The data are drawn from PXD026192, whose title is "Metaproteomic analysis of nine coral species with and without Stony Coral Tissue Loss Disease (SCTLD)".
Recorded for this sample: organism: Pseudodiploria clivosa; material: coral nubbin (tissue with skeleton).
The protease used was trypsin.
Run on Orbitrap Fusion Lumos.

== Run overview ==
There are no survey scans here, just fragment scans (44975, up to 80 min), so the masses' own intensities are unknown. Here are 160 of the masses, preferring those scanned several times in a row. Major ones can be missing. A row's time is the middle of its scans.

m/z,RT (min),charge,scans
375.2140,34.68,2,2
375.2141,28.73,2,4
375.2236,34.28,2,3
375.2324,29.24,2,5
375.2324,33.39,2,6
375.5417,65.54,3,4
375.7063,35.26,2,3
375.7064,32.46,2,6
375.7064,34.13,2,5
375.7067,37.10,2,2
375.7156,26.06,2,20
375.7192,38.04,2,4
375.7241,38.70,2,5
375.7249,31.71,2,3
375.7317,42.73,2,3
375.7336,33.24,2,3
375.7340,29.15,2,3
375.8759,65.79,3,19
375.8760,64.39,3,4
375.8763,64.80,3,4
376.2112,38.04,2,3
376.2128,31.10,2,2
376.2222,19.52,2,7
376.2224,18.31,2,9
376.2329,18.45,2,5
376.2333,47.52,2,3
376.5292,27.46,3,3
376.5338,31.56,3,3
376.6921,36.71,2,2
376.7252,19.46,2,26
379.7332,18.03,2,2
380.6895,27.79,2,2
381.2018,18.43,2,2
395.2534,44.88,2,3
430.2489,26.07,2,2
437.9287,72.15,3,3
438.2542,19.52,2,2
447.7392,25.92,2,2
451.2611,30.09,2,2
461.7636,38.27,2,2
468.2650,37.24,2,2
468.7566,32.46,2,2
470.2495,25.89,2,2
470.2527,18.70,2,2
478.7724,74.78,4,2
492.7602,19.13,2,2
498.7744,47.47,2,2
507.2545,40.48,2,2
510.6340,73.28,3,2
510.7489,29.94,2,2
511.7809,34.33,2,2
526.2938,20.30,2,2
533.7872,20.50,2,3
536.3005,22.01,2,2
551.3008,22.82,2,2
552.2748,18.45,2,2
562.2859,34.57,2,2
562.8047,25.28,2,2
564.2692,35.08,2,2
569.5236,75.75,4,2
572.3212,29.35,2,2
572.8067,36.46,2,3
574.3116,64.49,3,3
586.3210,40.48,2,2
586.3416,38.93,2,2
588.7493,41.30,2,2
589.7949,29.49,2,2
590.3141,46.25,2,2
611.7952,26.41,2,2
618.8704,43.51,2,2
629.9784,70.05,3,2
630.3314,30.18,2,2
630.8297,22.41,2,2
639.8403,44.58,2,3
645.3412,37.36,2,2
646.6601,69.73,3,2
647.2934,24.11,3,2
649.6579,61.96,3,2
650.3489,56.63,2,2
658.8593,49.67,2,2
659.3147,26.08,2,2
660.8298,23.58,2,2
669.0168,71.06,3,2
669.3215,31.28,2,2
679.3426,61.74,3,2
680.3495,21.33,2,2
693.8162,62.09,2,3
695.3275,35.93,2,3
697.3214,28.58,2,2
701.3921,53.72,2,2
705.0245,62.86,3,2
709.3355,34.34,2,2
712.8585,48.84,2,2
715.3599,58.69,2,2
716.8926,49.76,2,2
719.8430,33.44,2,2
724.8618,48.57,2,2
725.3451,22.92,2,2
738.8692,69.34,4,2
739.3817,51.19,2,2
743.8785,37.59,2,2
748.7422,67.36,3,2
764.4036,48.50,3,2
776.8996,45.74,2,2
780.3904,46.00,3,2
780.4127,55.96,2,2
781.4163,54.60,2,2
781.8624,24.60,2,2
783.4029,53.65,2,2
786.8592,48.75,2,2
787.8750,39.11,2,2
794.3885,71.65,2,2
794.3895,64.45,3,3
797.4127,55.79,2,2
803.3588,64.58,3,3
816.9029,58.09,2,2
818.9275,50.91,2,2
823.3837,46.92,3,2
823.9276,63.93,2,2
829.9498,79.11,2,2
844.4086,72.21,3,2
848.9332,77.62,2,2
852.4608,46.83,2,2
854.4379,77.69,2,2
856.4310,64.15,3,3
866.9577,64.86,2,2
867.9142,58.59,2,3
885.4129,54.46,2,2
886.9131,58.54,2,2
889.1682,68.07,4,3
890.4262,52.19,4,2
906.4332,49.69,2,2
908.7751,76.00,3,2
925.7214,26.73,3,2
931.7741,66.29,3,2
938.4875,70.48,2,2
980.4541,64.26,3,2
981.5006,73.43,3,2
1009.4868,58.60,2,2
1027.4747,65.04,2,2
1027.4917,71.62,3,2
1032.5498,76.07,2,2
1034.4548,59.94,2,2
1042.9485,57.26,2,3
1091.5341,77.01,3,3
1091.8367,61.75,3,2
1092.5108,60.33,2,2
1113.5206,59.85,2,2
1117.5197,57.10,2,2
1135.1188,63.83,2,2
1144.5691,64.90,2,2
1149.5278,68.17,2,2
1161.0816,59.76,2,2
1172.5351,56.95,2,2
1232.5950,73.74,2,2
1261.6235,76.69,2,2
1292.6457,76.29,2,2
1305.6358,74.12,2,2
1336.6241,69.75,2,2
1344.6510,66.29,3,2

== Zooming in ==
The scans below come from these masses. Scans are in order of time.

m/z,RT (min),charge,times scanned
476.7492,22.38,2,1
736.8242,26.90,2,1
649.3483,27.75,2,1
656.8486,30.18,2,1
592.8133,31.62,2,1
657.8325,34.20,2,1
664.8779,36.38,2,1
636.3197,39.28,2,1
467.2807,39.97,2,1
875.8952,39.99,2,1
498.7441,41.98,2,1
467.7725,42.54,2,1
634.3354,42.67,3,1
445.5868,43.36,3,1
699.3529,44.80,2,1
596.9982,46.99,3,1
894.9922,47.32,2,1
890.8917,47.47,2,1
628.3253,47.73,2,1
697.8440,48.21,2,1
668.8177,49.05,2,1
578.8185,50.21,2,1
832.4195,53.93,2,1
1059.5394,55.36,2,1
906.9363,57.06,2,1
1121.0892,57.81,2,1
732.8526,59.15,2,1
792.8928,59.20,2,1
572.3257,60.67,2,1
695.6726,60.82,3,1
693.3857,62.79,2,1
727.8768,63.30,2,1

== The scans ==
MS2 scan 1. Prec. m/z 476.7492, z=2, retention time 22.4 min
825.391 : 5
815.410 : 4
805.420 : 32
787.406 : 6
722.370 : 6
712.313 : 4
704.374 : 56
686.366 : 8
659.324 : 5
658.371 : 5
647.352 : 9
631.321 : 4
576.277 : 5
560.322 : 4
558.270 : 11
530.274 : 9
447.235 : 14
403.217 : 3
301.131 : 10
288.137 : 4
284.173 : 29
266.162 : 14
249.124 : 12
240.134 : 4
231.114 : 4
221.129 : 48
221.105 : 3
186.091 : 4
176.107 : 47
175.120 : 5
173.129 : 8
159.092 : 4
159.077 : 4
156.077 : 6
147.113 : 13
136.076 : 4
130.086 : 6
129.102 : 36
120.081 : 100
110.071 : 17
Proposed peptide: FTGSIYHK
Probability: 99%
Alternative assignments: none in contention
Marked peaks: 110.071 immonium H; 120.081 immonium F; 129.102 y1-H2O; 130.086 y1-NH3; 136.076 immonium Y; 147.113 y1; 159.077 TG internal; 221.129 a2; 231.114 b2-H2O; 249.124 b2; 266.162 y2-H2O; 284.173 y2; 288.137 b3-H2O; 301.131 YH internal; 403.217 y7^2; 447.235 y3; 560.322 y4; 647.352 y5; 686.366 y6-H2O; 704.374 y6; 787.406 y7-H2O; 805.420 y7

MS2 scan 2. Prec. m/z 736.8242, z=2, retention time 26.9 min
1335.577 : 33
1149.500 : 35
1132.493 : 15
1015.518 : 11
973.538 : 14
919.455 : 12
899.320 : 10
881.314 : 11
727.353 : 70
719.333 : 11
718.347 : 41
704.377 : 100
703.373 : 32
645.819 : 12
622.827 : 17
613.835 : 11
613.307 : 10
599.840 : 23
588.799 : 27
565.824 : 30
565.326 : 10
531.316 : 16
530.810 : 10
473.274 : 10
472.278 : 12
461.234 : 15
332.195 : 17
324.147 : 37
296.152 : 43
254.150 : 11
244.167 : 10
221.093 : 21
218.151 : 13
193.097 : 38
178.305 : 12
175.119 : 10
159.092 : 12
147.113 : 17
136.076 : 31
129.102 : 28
Proposed peptide: HWDDGSNSVE[+14.0157]NAK
Probability: 65%
Alternative assignments: none in contention
Marked peaks: 129.102 y1-H2O; 147.113 y1; 159.092 immonium W; 218.151 y2; 296.152 a2; 324.147 b2; 332.195 y3; 881.314 b8-H2O; 899.320 b8; 919.455 y9; 1132.493 y11-NH3; 1149.500 y11; 1335.577 y12

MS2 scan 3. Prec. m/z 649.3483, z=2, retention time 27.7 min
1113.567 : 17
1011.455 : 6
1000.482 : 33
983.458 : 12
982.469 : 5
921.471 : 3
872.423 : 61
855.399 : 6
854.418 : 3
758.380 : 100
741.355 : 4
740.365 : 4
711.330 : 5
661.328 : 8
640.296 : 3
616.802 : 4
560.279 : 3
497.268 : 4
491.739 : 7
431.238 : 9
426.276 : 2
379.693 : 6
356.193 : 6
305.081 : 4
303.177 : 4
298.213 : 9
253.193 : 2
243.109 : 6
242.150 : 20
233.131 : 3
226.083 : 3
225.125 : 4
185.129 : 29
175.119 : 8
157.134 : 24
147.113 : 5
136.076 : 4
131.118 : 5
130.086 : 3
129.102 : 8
Proposed peptide: AIIQNPTEQQR
Probability: 99%
Alternative assignments: none in contention
Marked peaks: 157.134 a2; 175.119 y1; 185.129 b2; 242.150 IQ internal; 243.109 QN internal; 298.213 b3; 303.177 y2; 356.193 IQN internal; 379.693 y6^2; 426.276 b4; 431.238 y3; 491.739 y8-H2O^2; 560.279 y4; 661.328 y5; 740.365 y6-H2O; 741.355 y6-NH3; 758.380 y6; 854.418 y7-H2O; 855.399 y7-NH3; 872.423 y7; 982.469 y8-H2O; 983.458 y8-NH3; 1000.482 y8; 1113.567 y9

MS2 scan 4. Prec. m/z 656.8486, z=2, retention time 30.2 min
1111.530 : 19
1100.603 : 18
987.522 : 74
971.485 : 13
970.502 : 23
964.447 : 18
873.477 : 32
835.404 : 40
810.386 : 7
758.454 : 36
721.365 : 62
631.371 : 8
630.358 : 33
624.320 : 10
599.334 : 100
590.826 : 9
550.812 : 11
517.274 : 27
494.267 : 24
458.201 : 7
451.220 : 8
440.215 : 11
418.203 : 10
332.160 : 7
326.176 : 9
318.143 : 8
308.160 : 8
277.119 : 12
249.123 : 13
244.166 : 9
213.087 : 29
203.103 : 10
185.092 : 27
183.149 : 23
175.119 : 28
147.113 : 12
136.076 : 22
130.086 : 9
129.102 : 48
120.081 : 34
Proposed peptide: DPLNDKLVNER
Probability: 99%
Alternative assignments: none in contention
Marked peaks: 175.119 y1; 185.092 a2; 213.087 b2; 308.160 b3-H2O; 418.203 y3; 440.215 b4; 494.267 y8^2; 517.274 y4; 550.812 y9^2; 590.826 y10-NH3^2; 599.334 y10^2; 630.358 y5; 758.454 y6; 873.477 y7; 970.502 y8-NH3; 987.522 y8; 1100.603 y9

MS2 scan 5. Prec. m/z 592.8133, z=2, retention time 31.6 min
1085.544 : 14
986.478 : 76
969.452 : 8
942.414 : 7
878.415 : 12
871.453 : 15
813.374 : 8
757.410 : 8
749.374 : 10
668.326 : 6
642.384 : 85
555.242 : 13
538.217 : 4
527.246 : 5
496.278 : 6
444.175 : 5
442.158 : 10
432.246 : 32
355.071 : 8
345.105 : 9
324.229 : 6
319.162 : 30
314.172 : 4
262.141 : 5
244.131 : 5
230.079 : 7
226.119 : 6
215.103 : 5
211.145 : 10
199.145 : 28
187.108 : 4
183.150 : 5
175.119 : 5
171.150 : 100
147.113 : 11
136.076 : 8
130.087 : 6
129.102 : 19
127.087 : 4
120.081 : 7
Proposed peptide: VVN[+0.9840]NDPIIGDK
Probability: 99%
Alternative assignments: none in contention
Marked peaks: 129.102 y1-H2O; 130.087 y1-NH3; 147.113 y1; 171.150 a2; 183.150 PI-CO internal; 187.108 VN[+0.9840]-CO internal; 199.145 b2; 211.145 PI internal; 215.103 VN[+0.9840] internal; 230.079 N[+0.9840]N internal; 244.131 y2-H2O; 262.141 y2; 314.172 b3; 319.162 y3; 324.229 PII internal; 345.105 N[+0.9840]ND internal; 432.246 y4; 442.158 N[+0.9840]NDP internal; 444.175 VN[+0.9840]ND internal; 496.278 PIIGD internal; 642.384 y6; 757.410 y7; 871.453 y8; 969.452 y9-NH3; 986.478 y9; 1085.544 y10

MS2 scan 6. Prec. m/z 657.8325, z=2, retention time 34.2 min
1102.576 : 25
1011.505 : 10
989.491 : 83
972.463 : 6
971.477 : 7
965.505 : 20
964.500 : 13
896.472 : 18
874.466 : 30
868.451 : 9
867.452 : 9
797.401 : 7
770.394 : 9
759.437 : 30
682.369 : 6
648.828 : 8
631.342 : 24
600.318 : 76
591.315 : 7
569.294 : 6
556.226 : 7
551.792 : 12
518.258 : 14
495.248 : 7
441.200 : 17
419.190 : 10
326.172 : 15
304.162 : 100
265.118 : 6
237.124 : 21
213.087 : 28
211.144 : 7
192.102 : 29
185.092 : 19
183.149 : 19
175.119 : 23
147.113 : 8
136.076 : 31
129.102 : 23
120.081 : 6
Relative to scan 4, this peptide measures about 1.97 Da heavier. The peaks in common include that scan's b2 and y1. Shifted by that mass, divided by the ion's charge: scan 4's y8 to 989.491, y8^2 to 495.248, y9 to 1102.576, y9^2 to 551.792, y10^2 to 600.318.
Proposed peptide: DPLN[+0.9840]DKLVN[+0.9840]ER
Probability: 99%
Alternative assignments: none in contention
Marked peaks: 175.119 y1; 183.149 PL-CO internal; 185.092 a2; 211.144 PL internal; 213.087 b2; 304.162 y2; 326.172 b3; 419.190 y3; 441.200 b4; 495.248 y8^2; 518.258 y4; 551.792 y9^2; 556.226 b5; 569.294 PLN[+0.9840]DK internal; 591.315 y10-H2O^2; 600.318 y10^2; 631.342 y5; 648.828 p-H2O^2; 759.437 y6; 797.401 b7; 874.466 y7; 896.472 b8; 971.477 y8-H2O; 972.463 y8-NH3; 989.491 y8; 1011.505 b9; 1102.576 y9

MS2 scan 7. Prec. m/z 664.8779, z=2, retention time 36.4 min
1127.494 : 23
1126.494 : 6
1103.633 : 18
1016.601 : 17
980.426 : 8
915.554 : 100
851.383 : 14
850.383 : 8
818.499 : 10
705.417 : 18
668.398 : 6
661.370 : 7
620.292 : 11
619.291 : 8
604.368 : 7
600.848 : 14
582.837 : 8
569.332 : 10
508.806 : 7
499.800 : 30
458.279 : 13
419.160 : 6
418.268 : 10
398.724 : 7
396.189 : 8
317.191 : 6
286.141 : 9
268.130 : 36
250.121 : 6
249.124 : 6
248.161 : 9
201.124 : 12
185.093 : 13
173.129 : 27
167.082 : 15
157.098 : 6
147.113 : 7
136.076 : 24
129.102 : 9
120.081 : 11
Proposed peptide: GAPSTPLTSVAVTK
Probability: 99%
Alternative assignments: none in contention
Marked peaks: 129.102 y1-H2O; 147.113 y1; 157.098 PS-CO internal; 167.082 PS-H2O internal; 173.129 VT-CO internal; 185.093 PS internal; 201.124 VT internal; 248.161 y2; 268.130 PST-H2O internal; 286.141 PST internal; 396.189 b5-H2O; 418.268 y4; 458.279 y9^2; 499.800 y10-H2O^2; 508.806 y10^2; 569.332 PLTSVA internal; 600.848 y12^2; 604.368 y6; 705.417 y7; 818.499 y8; 915.554 y9; 1016.601 y10; 1103.633 y11

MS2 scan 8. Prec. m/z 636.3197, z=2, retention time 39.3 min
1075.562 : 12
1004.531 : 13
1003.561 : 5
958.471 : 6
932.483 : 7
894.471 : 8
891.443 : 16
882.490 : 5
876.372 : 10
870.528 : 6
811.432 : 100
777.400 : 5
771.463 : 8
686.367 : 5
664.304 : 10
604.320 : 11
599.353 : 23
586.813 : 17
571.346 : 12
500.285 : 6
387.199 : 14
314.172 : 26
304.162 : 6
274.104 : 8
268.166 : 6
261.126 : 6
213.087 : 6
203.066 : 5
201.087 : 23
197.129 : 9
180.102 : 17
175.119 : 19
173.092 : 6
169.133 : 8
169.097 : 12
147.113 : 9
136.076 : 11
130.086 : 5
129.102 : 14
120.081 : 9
Proposed peptide: AELM[+15.9949]PDVLPDR
Probability: 99%
Alternative assignments: none in contention
Marked peaks: 173.092 a2; 175.119 y1; 201.087 b2; 213.087 PD internal; 261.126 LM[+15.9949] internal; 314.172 b3; 387.199 y3; 500.285 y4; 599.353 y5; 604.320 p-CH4SO^2; 811.432 y7; 894.471 y8-CH4SO; 958.471 y8

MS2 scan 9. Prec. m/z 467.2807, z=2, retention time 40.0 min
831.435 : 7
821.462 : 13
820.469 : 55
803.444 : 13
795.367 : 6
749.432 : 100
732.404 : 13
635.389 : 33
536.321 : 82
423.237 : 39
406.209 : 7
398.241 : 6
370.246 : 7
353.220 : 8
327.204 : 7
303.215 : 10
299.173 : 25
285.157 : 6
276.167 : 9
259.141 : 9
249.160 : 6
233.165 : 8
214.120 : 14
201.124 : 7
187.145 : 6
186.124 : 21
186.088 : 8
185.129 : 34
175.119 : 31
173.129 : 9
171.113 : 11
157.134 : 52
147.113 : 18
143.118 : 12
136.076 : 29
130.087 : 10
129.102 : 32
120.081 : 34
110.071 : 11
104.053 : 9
Proposed peptide: LANVLFTR
Probability: 99%
Alternative assignments: none in contention
Marked peaks: 120.081 immonium F; 157.134 a2; 175.119 y1; 185.129 b2; 186.088 AN internal; 186.124 NV-CO internal; 214.120 NV internal; 259.141 y2-NH3; 276.167 y2; 285.157 ANV internal; 299.173 b3; 327.204 NVL internal; 370.246 a4; 398.241 b4; 406.209 y3-NH3; 423.237 y3; 536.321 y4; 635.389 y5; 732.404 y6-NH3; 749.432 y6; 803.444 y7-NH3; 820.469 y7

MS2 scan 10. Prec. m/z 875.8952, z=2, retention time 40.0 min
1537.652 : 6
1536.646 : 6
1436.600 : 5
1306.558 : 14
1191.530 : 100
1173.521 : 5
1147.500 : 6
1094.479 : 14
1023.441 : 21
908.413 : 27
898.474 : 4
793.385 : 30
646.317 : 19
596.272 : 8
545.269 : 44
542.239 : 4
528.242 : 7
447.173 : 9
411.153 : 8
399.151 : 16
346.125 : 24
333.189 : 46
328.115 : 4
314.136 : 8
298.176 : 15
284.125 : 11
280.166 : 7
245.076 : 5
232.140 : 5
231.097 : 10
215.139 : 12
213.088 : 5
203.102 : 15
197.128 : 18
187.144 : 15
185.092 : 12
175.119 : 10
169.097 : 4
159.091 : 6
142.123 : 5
Proposed peptide: ITTEDPAN[+0.9840]N[+0.9840]FTPDTGR
Probability: 99%
Alternative assignments: none in contention
Marked peaks: 169.097 PA internal; 175.119 y1; 185.092 DP-CO internal; 187.144 a2; 197.128 b2-H2O; 203.102 TT internal; 213.088 DP internal; 215.139 b2; 231.097 TE internal; 232.140 y2; 245.076 ED internal; 284.125 DPA internal; 298.176 b3-H2O; 314.136 TPD internal; 328.115 TED-H2O internal; 333.189 y3; 346.125 TED internal; 399.151 DPAN[+0.9840] internal; 447.173 TTED internal; 528.242 y5-NH3; 545.269 y5; 596.272 y11^2; 646.317 y6; 793.385 y7; 908.413 y8; 1023.441 y9; 1094.479 y10; 1173.521 y11-H2O; 1191.530 y11; 1306.558 y12; 1536.646 y14; 1537.652 y14 iso1

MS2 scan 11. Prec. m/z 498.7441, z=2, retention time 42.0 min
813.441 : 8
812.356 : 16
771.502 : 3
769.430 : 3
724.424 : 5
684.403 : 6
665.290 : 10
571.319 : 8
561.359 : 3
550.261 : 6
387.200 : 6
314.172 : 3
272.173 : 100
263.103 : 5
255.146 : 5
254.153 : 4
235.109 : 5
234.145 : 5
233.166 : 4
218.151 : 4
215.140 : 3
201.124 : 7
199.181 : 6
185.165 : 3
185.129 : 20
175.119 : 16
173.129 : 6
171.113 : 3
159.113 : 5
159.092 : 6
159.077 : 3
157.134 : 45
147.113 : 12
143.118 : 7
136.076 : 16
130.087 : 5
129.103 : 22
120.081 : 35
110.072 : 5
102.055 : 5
Proposed peptide: ALFDYDPR
Probability: 99%
Alternative assignments: none in contention
Marked peaks: 120.081 immonium F; 136.076 immonium Y; 157.134 a2; 175.119 y1; 185.129 b2; 235.109 FD-CO internal; 255.146 y2-NH3; 263.103 FD internal; 272.173 y2; 387.200 y3; 550.261 y4; 665.290 y5; 812.356 y6

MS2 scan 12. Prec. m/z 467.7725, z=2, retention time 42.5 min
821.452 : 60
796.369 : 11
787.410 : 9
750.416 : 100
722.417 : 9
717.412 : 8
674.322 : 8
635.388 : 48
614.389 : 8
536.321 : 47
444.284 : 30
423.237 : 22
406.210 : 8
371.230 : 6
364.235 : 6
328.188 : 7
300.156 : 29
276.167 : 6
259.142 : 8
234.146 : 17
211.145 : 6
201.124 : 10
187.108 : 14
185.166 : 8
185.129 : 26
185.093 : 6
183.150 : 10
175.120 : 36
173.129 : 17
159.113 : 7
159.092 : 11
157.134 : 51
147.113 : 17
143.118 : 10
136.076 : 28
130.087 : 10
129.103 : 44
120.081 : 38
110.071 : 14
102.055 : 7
Compared with scan 9, this peptide measures about 0.98 Da heavier. Recurring here: scan 9's b2, y1, y2, y3, y4 and y5. Shifted by that mass: scan 9's b3 to 300.156, y6 to 750.416, y7 to 821.452.
Proposed peptide: LAN[+0.9840]VLFTR
Probability: 99%
Alternative assignments: none in contention
Marked peaks: 120.081 immonium F; 157.134 a2; 175.120 y1; 185.129 b2; 259.142 y2-NH3; 276.167 y2; 300.156 b3; 328.188 N[+0.9840]VL internal; 406.210 y3-NH3; 423.237 y3; 536.321 y4; 635.388 y5; 750.416 y6; 821.452 y7

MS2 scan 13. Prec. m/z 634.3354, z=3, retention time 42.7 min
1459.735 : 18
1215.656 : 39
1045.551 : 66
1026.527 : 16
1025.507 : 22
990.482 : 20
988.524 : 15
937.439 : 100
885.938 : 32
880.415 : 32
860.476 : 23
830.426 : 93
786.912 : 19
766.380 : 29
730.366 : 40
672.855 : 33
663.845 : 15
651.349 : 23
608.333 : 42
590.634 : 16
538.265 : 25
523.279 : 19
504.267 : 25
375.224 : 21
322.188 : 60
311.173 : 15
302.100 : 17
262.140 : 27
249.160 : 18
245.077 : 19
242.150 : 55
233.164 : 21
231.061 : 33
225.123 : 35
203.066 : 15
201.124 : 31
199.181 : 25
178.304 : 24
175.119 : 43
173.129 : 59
Proposed peptide: LQSLN[+0.9840]EGLGQDKIELN[+0.9840]K
Probability: 99%
Alternative assignments: none in contention
Marked peaks: 173.129 SL-CO internal; 201.124 SL internal; 225.123 b2-NH3; 242.150 b2; 245.077 N[+0.9840]E internal; 262.140 y2; 302.100 N[+0.9840]EG internal; 311.173 b3-H2O; 375.224 y3; 504.267 y4; 523.279 y9^2; 608.333 y11^2; 663.845 y12-H2O^2; 672.855 y12^2; 730.366 y13^2; 786.912 y14^2; 830.426 y15^2; 860.476 y7; 885.938 y16-NH3^2; 988.524 y8; 1045.551 y9; 1215.656 y11; 1459.735 y13

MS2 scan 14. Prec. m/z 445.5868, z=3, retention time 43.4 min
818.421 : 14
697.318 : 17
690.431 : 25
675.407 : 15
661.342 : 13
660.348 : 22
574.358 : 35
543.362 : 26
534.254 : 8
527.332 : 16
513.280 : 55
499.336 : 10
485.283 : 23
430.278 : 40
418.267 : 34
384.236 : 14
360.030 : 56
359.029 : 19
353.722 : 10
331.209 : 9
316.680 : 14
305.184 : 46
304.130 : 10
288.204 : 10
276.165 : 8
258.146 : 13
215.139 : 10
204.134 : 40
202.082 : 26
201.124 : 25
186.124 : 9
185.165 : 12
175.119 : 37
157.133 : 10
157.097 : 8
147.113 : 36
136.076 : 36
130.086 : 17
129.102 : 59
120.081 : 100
Proposed peptide: IRNEFTGVLTGK
Probability: 99%
Alternative assignments: none in contention
Marked peaks: 120.081 immonium F; 129.102 y1-H2O; 130.086 y1-NH3; 147.113 y1; 157.097 GV internal; 186.124 y2-H2O; 201.124 y4-NH3^2; 204.134 y2; 215.139 LT internal; 258.146 TGV internal; 305.184 y3; 384.236 b3; 418.267 y4; 485.283 a4; 513.280 b4; 574.358 y6; 660.348 b5; 675.407 y7; 818.421 b7

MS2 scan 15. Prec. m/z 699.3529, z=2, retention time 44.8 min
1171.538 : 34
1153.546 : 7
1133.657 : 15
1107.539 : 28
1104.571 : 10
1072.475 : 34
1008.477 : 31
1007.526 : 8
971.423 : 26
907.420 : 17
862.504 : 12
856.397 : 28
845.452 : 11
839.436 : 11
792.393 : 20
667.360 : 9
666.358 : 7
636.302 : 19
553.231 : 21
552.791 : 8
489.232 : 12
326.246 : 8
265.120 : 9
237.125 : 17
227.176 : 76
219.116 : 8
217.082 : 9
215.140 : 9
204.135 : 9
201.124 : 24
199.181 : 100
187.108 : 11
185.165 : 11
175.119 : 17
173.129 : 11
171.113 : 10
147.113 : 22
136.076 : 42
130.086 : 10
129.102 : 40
Proposed peptide: LIVTDGVFSM[+15.9949]DGK
Probability: 99%
Alternative assignments: none in contention
Marked peaks: 129.102 y1-H2O; 130.086 y1-NH3; 147.113 y1; 173.129 VT-CO internal; 187.108 y2-NH3; 199.181 a2; 201.124 VT internal; 204.135 y2; 217.082 TD internal; 227.176 b2; 326.246 b3; 489.232 y5-CH4SO; 553.231 y5; 636.302 y6-CH4SO; 667.360 p-CH4SO^2; 792.393 y8-CH4SO; 856.397 y8; 907.420 y9-CH4SO; 971.423 y9; 1072.475 y10; 1107.539 y11-CH4SO; 1171.538 y11

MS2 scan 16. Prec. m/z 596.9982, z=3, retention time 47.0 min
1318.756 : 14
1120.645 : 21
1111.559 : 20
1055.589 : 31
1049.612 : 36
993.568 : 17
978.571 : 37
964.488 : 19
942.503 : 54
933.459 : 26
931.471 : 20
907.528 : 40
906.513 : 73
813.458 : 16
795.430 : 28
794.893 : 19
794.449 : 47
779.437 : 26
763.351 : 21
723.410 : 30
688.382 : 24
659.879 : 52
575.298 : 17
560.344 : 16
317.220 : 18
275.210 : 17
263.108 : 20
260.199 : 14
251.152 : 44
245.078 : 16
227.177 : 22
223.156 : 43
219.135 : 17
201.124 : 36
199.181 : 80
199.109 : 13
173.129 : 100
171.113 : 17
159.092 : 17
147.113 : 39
Proposed peptide: IIN[+0.9840]EPTAAAIAYGIN[+0.9840]KK
Probability: 90%
Alternative assignments: IINEPTAAAIAYGIN[+0.9840]KK picked at isotope +1 (5%)
Either deamidation, or the instrument picked a heavier isotope.
Marked peaks (best match): 147.113 y1; 199.181 a2; 227.177 b2; 275.210 y2; 560.344 y5; 659.879 y13^2; 723.410 y6; 794.449 y7; 907.528 y8; 978.571 y9; 1049.612 y10; 1120.645 y11; 1318.756 y13

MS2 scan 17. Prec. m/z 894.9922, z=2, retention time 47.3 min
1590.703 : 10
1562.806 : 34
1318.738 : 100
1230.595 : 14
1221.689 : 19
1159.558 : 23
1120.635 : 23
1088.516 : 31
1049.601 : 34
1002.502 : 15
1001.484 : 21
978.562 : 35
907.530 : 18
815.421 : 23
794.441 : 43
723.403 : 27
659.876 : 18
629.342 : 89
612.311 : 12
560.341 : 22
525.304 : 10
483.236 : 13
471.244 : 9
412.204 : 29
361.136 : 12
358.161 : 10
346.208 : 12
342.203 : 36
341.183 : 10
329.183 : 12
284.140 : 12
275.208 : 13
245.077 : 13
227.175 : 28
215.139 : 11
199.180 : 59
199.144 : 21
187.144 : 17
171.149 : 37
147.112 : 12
Same neutral mass as scan 16, in a different charge state and at about the same time. Recurring here: scan 16's y6, y7, y8, y9, y10, y11, y13 and y13^2.
Proposed peptide: IIN[+0.9840]EPTAAAIAYGIN[+0.9840]KK
Probability: 99%
Alternative assignments: none in contention
Marked peaks: 147.112 y1; 199.180 a2; 227.175 b2; 245.077 N[+0.9840]E internal; 275.208 y2; 341.183 PTAA internal; 342.203 b3; 358.161 IN[+0.9840]E internal; 471.244 b4; 525.304 y10^2; 560.341 y5; 659.876 y13^2; 723.403 y6; 794.441 y7; 907.530 y8; 978.562 y9; 1049.601 y10; 1120.635 y11; 1221.689 y12; 1318.738 y13; 1562.806 y15

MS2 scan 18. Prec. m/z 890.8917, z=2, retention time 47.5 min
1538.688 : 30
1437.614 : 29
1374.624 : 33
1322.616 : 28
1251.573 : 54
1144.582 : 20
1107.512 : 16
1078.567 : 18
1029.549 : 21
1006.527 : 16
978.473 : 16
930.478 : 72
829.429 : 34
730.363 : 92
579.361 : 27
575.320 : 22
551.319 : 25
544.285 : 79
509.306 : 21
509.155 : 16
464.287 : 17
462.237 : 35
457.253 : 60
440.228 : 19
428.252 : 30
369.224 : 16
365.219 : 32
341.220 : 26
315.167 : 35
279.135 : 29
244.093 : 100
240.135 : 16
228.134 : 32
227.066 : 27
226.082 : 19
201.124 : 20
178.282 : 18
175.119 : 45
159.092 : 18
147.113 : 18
Proposed peptide: N[+0.9840]QYDN[+0.9840]DVTVWSPQGR
Probability: 95%
Alternative assignments: NQ[+0.9840]YDN[+0.9840]DVTVWSPQGR (5%)
Too few site-determining ions to place the modification firmly.
Marked peaks (best match): 159.092 immonium W; 175.119 y1; 201.124 VT internal; 226.082 b2-H2O; 227.066 b2-NH3; 244.093 b2; 440.228 y4-NH3; 457.253 y4; 509.155 YDN[+0.9840]D internal; 544.285 y5; 730.363 y6; 829.429 y7; 930.478 y8; 1029.549 y9; 1144.582 y10; 1374.624 y12

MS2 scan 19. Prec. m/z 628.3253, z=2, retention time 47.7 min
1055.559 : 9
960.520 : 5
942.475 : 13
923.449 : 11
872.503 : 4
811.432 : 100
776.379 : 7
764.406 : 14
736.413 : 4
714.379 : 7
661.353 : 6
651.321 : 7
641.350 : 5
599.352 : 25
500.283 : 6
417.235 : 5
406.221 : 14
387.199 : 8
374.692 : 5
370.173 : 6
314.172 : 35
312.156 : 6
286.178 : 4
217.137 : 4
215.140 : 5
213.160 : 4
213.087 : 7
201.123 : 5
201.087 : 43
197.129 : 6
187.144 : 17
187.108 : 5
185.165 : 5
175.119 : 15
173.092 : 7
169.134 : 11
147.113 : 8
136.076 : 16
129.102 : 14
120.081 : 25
Relative to scan 8, the neutral mass is about 15.99 Da lighter. Shared peaks include that scan's b2, b3, y1, y3, y4, y5 and y7. Shifted by that mass: scan 8's y8 to 942.475.
Proposed peptide: AELMPDVLPDR
Probability: 99%
Alternative assignments: none in contention
Marked peaks: 173.092 a2; 175.119 y1; 185.165 VL-CO internal; 201.087 b2; 213.087 PD internal; 213.160 VL internal; 286.178 a3; 312.156 PDV internal; 314.172 b3; 370.173 y3-NH3; 387.199 y3; 406.221 y7^2; 500.283 y4; 599.352 y5; 714.379 y6; 811.432 y7; 942.475 y8; 1055.559 y9

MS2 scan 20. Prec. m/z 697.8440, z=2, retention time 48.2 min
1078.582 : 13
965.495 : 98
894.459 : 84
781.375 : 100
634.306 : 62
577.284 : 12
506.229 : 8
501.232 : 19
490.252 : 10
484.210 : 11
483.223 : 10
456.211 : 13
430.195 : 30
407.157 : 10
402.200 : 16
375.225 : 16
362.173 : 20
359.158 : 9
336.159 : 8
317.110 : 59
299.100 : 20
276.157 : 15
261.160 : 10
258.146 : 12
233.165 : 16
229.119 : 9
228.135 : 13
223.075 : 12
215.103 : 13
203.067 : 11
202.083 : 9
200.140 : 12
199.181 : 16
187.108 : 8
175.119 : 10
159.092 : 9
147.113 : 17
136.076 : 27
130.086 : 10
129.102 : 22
Proposed peptide: DSNLALFGSDVEK
Probability: 99%
Alternative assignments: none in contention
Marked peaks: 129.102 y1-H2O; 130.086 y1-NH3; 147.113 y1; 187.108 DV-CO internal; 200.140 NL-CO internal; 202.083 SN internal; 203.067 b2; 215.103 DV internal; 228.135 NL internal; 229.119 VE internal; 233.165 LF-CO internal; 258.146 y2-H2O; 261.160 LF internal; 276.157 y2; 299.100 b3-H2O; 317.110 b3; 359.158 GSDV internal; 375.225 y3; 402.200 a4; 407.157 FGSD internal; 430.195 b4; 483.223 b5-H2O; 484.210 b5-NH3; 490.252 y4; 501.232 b5; 577.284 y5; 634.306 y6; 781.375 y7; 894.459 y8; 965.495 y9; 1078.582 y10

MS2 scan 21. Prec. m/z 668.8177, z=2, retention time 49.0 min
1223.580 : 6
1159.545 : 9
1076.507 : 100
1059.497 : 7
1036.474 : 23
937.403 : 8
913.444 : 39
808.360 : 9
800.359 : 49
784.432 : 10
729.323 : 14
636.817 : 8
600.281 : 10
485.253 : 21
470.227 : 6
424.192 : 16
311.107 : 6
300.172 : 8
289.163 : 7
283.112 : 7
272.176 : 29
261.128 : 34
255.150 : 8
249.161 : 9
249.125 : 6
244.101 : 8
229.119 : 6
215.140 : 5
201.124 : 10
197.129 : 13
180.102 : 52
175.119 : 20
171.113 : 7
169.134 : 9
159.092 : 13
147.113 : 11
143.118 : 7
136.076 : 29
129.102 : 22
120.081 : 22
Proposed peptide: IM[+15.9949]YLAEDYFR
Probability: 99%
Alternative assignments: none in contention
Marked peaks: 120.081 immonium F; 136.076 immonium Y; 175.119 y1; 197.129 b2-CH4SO; 261.128 b2; 283.112 M[+15.9949]Y-CO internal; 311.107 M[+15.9949]Y internal; 424.192 b3; 485.253 y3; 600.281 y4; 636.817 p-CH4SO^2; 729.323 y5; 800.359 y6; 913.444 y7; 1076.507 y8; 1159.545 y9-CH4SO

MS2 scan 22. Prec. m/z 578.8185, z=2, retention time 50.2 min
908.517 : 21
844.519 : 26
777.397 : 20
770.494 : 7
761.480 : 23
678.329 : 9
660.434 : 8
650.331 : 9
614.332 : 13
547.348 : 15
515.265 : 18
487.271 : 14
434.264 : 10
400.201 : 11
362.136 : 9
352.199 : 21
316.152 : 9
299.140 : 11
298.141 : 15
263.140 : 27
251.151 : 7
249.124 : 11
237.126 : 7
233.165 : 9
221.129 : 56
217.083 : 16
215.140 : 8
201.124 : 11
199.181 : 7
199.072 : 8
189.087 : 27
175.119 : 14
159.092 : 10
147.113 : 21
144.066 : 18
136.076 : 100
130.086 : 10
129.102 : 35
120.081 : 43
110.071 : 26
Proposed peptide: TFM[+15.9949]TILSSLK
Probability: 99%
Alternative assignments: none in contention
Marked peaks: 120.081 immonium F; 129.102 y1-H2O; 130.086 y1-NH3; 147.113 y1; 221.129 a2; 249.124 b2; 434.264 y4; 547.348 y5; 660.434 y6; 761.480 y7; 844.519 y8-CH4SO; 908.517 y8

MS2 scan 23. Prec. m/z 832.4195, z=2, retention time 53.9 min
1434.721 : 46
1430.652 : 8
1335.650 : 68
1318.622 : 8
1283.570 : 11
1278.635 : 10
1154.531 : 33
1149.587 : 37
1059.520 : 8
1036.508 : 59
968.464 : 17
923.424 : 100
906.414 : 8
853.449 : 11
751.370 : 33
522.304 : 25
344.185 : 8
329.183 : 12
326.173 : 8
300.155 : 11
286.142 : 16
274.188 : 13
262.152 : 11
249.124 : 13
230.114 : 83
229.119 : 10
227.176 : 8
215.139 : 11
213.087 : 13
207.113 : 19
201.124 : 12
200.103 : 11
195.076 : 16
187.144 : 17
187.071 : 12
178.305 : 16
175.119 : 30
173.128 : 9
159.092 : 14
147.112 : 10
Proposed peptide: TQVGELIGDNDLFSR
Probability: 99%
Alternative assignments: none in contention
Marked peaks: 175.119 y1; 187.071 GE internal; 201.124 DL-CO internal; 213.087 b2-NH3; 227.176 LI internal; 229.119 DL internal; 230.114 b2; 262.152 y2; 286.142 VGE internal; 300.155 GEL internal; 329.183 b3; 522.304 y4; 751.370 y6; 923.424 y8; 1036.508 y9; 1149.587 y10; 1278.635 y11; 1318.622 y12-NH3; 1335.650 y12; 1434.721 y13

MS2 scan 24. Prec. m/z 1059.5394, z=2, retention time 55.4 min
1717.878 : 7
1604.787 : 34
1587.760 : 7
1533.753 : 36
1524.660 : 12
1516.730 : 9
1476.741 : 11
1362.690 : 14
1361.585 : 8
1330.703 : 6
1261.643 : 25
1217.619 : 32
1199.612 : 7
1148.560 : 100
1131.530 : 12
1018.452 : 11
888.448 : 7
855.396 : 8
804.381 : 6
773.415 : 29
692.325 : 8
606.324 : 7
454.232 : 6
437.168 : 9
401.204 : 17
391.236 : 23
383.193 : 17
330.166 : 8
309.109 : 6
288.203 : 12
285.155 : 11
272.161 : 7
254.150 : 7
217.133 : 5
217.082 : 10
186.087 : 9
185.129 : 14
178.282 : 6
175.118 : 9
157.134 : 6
Proposed peptide: no confident match

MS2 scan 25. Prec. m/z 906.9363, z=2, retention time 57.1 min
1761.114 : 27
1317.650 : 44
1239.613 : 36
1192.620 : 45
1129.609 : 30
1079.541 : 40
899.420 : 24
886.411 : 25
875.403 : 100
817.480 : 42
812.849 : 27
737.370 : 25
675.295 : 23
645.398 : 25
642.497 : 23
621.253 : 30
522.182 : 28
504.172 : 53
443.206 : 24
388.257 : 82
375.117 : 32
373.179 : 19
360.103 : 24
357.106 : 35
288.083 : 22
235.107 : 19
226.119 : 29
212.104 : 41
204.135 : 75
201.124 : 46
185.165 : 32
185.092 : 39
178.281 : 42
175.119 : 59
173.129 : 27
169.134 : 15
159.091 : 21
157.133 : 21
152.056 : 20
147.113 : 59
Proposed peptide: N[+0.9840]GDSFVLDM[+15.9949]ATSAVALGK
Probability: 98%
Alternative assignments: none in contention
Marked peaks: 147.113 y1; 204.135 y2; 288.083 b3; 357.106 b4-H2O; 375.117 b4; 388.257 y4; 504.172 b5-H2O; 522.182 b5; 621.253 b6; 645.398 y7; 817.480 y9; 1079.541 y11; 1192.620 y12

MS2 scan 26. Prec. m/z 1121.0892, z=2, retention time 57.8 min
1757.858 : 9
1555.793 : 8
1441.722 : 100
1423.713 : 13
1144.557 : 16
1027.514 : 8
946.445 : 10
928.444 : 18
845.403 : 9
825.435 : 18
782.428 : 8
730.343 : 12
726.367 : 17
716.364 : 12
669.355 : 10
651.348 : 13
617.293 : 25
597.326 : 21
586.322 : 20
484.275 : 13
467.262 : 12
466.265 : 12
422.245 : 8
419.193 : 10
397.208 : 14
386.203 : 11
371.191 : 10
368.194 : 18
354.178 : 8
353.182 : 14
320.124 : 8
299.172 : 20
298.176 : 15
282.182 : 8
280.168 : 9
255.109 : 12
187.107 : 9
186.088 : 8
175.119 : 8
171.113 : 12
Proposed peptide: LGQSVTTIPTVGFN[+0.9840]VETVSYK
Probability: 95%
Alternative assignments: none in contention
Marked peaks: 171.113 b2; 186.088 GQ internal; 187.107 SV internal; 280.168 PTV-H2O internal; 298.176 PTV internal; 299.172 b3; 320.124 GFN[+0.9840] internal; 368.194 b4-H2O; 386.203 b4; 397.208 y3; 419.193 VGFN[+0.9840] internal; 467.262 b5-H2O; 586.322 b6; 597.326 y5; 617.293 PTVGFN[+0.9840] internal; 669.355 b7-H2O; 726.367 y6; 825.435 y7; 1027.514 y19-NH3^2; 1144.557 y10; 1423.713 y13-H2O; 1441.722 y13

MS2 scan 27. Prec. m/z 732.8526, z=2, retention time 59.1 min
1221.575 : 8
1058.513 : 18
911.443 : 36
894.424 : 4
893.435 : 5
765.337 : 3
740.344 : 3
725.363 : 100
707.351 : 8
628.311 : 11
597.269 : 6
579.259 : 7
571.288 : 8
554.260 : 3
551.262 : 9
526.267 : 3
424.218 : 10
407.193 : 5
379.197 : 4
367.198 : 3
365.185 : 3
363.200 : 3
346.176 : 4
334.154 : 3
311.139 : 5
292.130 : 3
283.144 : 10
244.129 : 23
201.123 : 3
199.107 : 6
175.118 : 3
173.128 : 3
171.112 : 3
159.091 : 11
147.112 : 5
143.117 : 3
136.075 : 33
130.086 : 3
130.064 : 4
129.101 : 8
Proposed peptide: SGVYFWPGFGGYK
Probability: 99%
Alternative assignments: none in contention
Marked peaks: 129.101 y1-H2O; 130.086 y1-NH3; 136.075 immonium Y; 147.112 y1; 159.091 immonium W; 244.129 b3; 283.144 YF-CO internal; 311.139 YF internal; 334.154 FW internal; 367.198 y3; 379.197 a4; 407.193 b4; 424.218 y4; 526.267 a5; 554.260 b5; 571.288 y5; 579.259 PGFGGY internal; 628.311 y6; 725.363 y7; 740.344 b6; 894.424 b8; 911.443 y8; 1058.513 y9; 1221.575 y10

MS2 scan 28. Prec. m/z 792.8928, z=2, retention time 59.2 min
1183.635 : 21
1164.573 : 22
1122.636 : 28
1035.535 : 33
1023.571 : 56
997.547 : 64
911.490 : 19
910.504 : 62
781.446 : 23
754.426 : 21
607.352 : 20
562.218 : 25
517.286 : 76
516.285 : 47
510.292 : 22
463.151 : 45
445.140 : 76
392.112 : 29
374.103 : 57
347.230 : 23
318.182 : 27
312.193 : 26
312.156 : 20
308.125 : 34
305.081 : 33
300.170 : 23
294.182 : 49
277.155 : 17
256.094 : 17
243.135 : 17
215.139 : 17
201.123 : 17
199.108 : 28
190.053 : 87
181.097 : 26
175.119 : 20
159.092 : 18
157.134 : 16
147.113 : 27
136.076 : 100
Proposed peptide: [+42.0106]-M[+15.9949]DSAVLEASLYTVK
Probability: 90%
Alternative assignments: none in contention
Marked peaks: 136.076 immonium Y; 147.113 y1; 190.053 b1; 201.123 SL internal; 215.139 LE-CO internal; 243.135 LE internal; 277.155 LY internal; 305.081 b2; 347.230 y3; 374.103 b3-H2O; 392.112 b3; 445.140 b4-H2O; 463.151 b4; 510.292 y4; 562.218 b5; 781.446 y7; 1023.571 y9; 1122.636 y10

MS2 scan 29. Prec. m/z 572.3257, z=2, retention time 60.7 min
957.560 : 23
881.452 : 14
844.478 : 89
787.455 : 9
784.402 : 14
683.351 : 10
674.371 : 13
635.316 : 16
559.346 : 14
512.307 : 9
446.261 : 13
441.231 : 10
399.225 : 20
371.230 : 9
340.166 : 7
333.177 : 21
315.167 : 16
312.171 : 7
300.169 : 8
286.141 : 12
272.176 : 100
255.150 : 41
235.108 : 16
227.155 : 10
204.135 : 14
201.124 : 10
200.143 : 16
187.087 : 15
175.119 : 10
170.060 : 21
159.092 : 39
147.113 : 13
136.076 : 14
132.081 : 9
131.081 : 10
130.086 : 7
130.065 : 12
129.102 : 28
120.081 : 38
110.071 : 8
Proposed peptide: WIGLDLIEGK
Probability: 99%
Alternative assignments: none in contention
Marked peaks: 129.102 y1-H2O; 130.086 y1-NH3; 147.113 y1; 159.092 immonium W; 204.135 y2; 272.176 a2; 286.141 GLD internal; 300.169 b2; 315.167 y3-H2O; 333.177 y3; 399.225 IGLD internal; 446.261 y4; 559.346 y5; 674.371 y6; 787.455 y7; 844.478 y8; 957.560 y9

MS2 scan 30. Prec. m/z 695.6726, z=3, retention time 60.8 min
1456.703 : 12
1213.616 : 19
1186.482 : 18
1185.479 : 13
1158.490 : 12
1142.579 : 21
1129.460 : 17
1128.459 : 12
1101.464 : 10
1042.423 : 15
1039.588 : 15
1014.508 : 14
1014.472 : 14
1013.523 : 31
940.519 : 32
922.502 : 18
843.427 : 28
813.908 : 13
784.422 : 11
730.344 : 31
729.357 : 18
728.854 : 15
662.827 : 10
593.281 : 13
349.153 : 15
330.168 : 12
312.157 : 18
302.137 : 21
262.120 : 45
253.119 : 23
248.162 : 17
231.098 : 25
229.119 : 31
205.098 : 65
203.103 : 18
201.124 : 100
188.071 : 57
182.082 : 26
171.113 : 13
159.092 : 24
Proposed peptide: DLTEAVN[+0.9840]QAEGIIHDTETK
Probability: 90%
Alternative assignments: DLTEAVNQ[+0.9840]AEGIIHDTETK (10%)
Too few site-determining ions to place the modification firmly.
Marked peaks (best match): 171.113 AV internal; 201.124 a2; 203.103 TE-CO internal; 229.119 b2; 231.098 TE internal; 248.162 y2; 302.137 TEA internal; 312.157 b3-H2O; 330.168 b3; 593.281 y5; 662.827 y12-NH3^2; 728.854 y13^2; 729.357 y13^2 iso1; 730.344 y6; 813.908 y15^2; 843.427 y7; 1013.523 y9; 1142.579 y10; 1213.616 y11; 1456.703 y13

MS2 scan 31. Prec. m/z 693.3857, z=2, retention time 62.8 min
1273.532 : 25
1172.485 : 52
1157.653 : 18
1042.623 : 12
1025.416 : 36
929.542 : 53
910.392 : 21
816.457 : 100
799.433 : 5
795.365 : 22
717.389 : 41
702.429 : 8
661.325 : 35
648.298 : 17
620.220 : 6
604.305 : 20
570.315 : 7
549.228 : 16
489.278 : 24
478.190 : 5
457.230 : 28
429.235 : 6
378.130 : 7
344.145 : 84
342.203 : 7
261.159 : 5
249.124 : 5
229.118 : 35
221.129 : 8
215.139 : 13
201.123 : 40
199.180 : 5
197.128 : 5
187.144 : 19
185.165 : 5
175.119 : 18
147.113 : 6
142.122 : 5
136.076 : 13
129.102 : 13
Proposed peptide: DLDLIVLDNSLR
Probability: 99%
Alternative assignments: none in contention
Marked peaks: 175.119 y1; 201.123 a2; 229.118 b2; 342.203 LDL internal; 344.145 b3; 429.235 a4; 457.230 b4; 489.278 y4; 570.315 b5; 604.305 y5; 717.389 y6; 799.433 y7-NH3; 816.457 y7; 929.542 y8; 1042.623 y9; 1157.653 y10

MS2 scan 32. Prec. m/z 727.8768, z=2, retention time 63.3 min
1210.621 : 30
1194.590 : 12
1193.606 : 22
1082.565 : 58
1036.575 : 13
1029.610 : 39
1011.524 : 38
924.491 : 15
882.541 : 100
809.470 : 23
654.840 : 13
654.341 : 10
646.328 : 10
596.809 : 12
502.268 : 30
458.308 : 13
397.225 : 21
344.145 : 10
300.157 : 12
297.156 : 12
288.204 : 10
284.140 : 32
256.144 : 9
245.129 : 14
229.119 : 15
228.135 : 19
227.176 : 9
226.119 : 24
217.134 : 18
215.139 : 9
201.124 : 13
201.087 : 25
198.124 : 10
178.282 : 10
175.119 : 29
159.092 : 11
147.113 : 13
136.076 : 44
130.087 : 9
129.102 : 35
Proposed peptide: FPQASN[+0.9840]FNFLLR
Probability: 98%
Alternative assignments: none in contention
Marked peaks: 175.119 y1; 217.134 a2; 245.129 b2; 288.204 y2; 297.156 PQA internal; 596.809 y10-H2O^2; 654.341 y11^2; 654.840 y11^2 iso1; 809.470 y6; 924.491 y7; 1011.524 y8; 1082.565 y9; 1193.606 y10-NH3; 1210.621 y10

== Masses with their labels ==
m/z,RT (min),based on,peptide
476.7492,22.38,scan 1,FTGSIYHK
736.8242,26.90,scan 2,HWDDGSNSVE[+14.0157]NAK (uncertain)
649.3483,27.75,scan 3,AIIQNPTEQQR
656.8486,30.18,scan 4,DPLNDKLVNER
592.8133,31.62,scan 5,VVN[+0.9840]NDPIIGDK
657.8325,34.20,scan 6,DPLN[+0.9840]DKLVN[+0.9840]ER
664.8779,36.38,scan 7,GAPSTPLTSVAVTK
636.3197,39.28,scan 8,AELM[+15.9949]PDVLPDR
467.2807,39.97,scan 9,LANVLFTR
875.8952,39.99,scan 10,ITTEDPAN[+0.9840]N[+0.9840]FTPDTGR
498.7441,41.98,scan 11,ALFDYDPR
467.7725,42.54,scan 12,LAN[+0.9840]VLFTR
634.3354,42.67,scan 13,LQSLN[+0.9840]EGLGQDKIELN[+0.9840]K
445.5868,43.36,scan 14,IRNEFTGVLTGK
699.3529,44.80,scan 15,LIVTDGVFSM[+15.9949]DGK
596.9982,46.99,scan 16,IIN[+0.9840]EPTAAAIAYGIN[+0.9840]KK
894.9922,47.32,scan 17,IIN[+0.9840]EPTAAAIAYGIN[+0.9840]KK
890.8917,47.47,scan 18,N[+0.9840]QYDN[+0.9840]DVTVWSPQGR (site uncertain)
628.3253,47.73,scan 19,AELMPDVLPDR
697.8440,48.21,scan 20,DSNLALFGSDVEK
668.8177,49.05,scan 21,IM[+15.9949]YLAEDYFR
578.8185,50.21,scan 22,TFM[+15.9949]TILSSLK
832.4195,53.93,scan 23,TQVGELIGDNDLFSR
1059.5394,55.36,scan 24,no label
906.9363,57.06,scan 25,N[+0.9840]GDSFVLDM[+15.9949]ATSAVALGK
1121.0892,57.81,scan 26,LGQSVTTIPTVGFN[+0.9840]VETVSYK
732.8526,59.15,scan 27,SGVYFWPGFGGYK
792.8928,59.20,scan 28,[+42.0106]-M[+15.9949]DSAVLEASLYTVK
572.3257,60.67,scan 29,WIGLDLIEGK
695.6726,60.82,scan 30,DLTEAVN[+0.9840]QAEGIIHDTETK (site uncertain)
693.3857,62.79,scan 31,DLDLIVLDNSLR
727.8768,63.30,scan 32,FPQASN[+0.9840]FNFLLR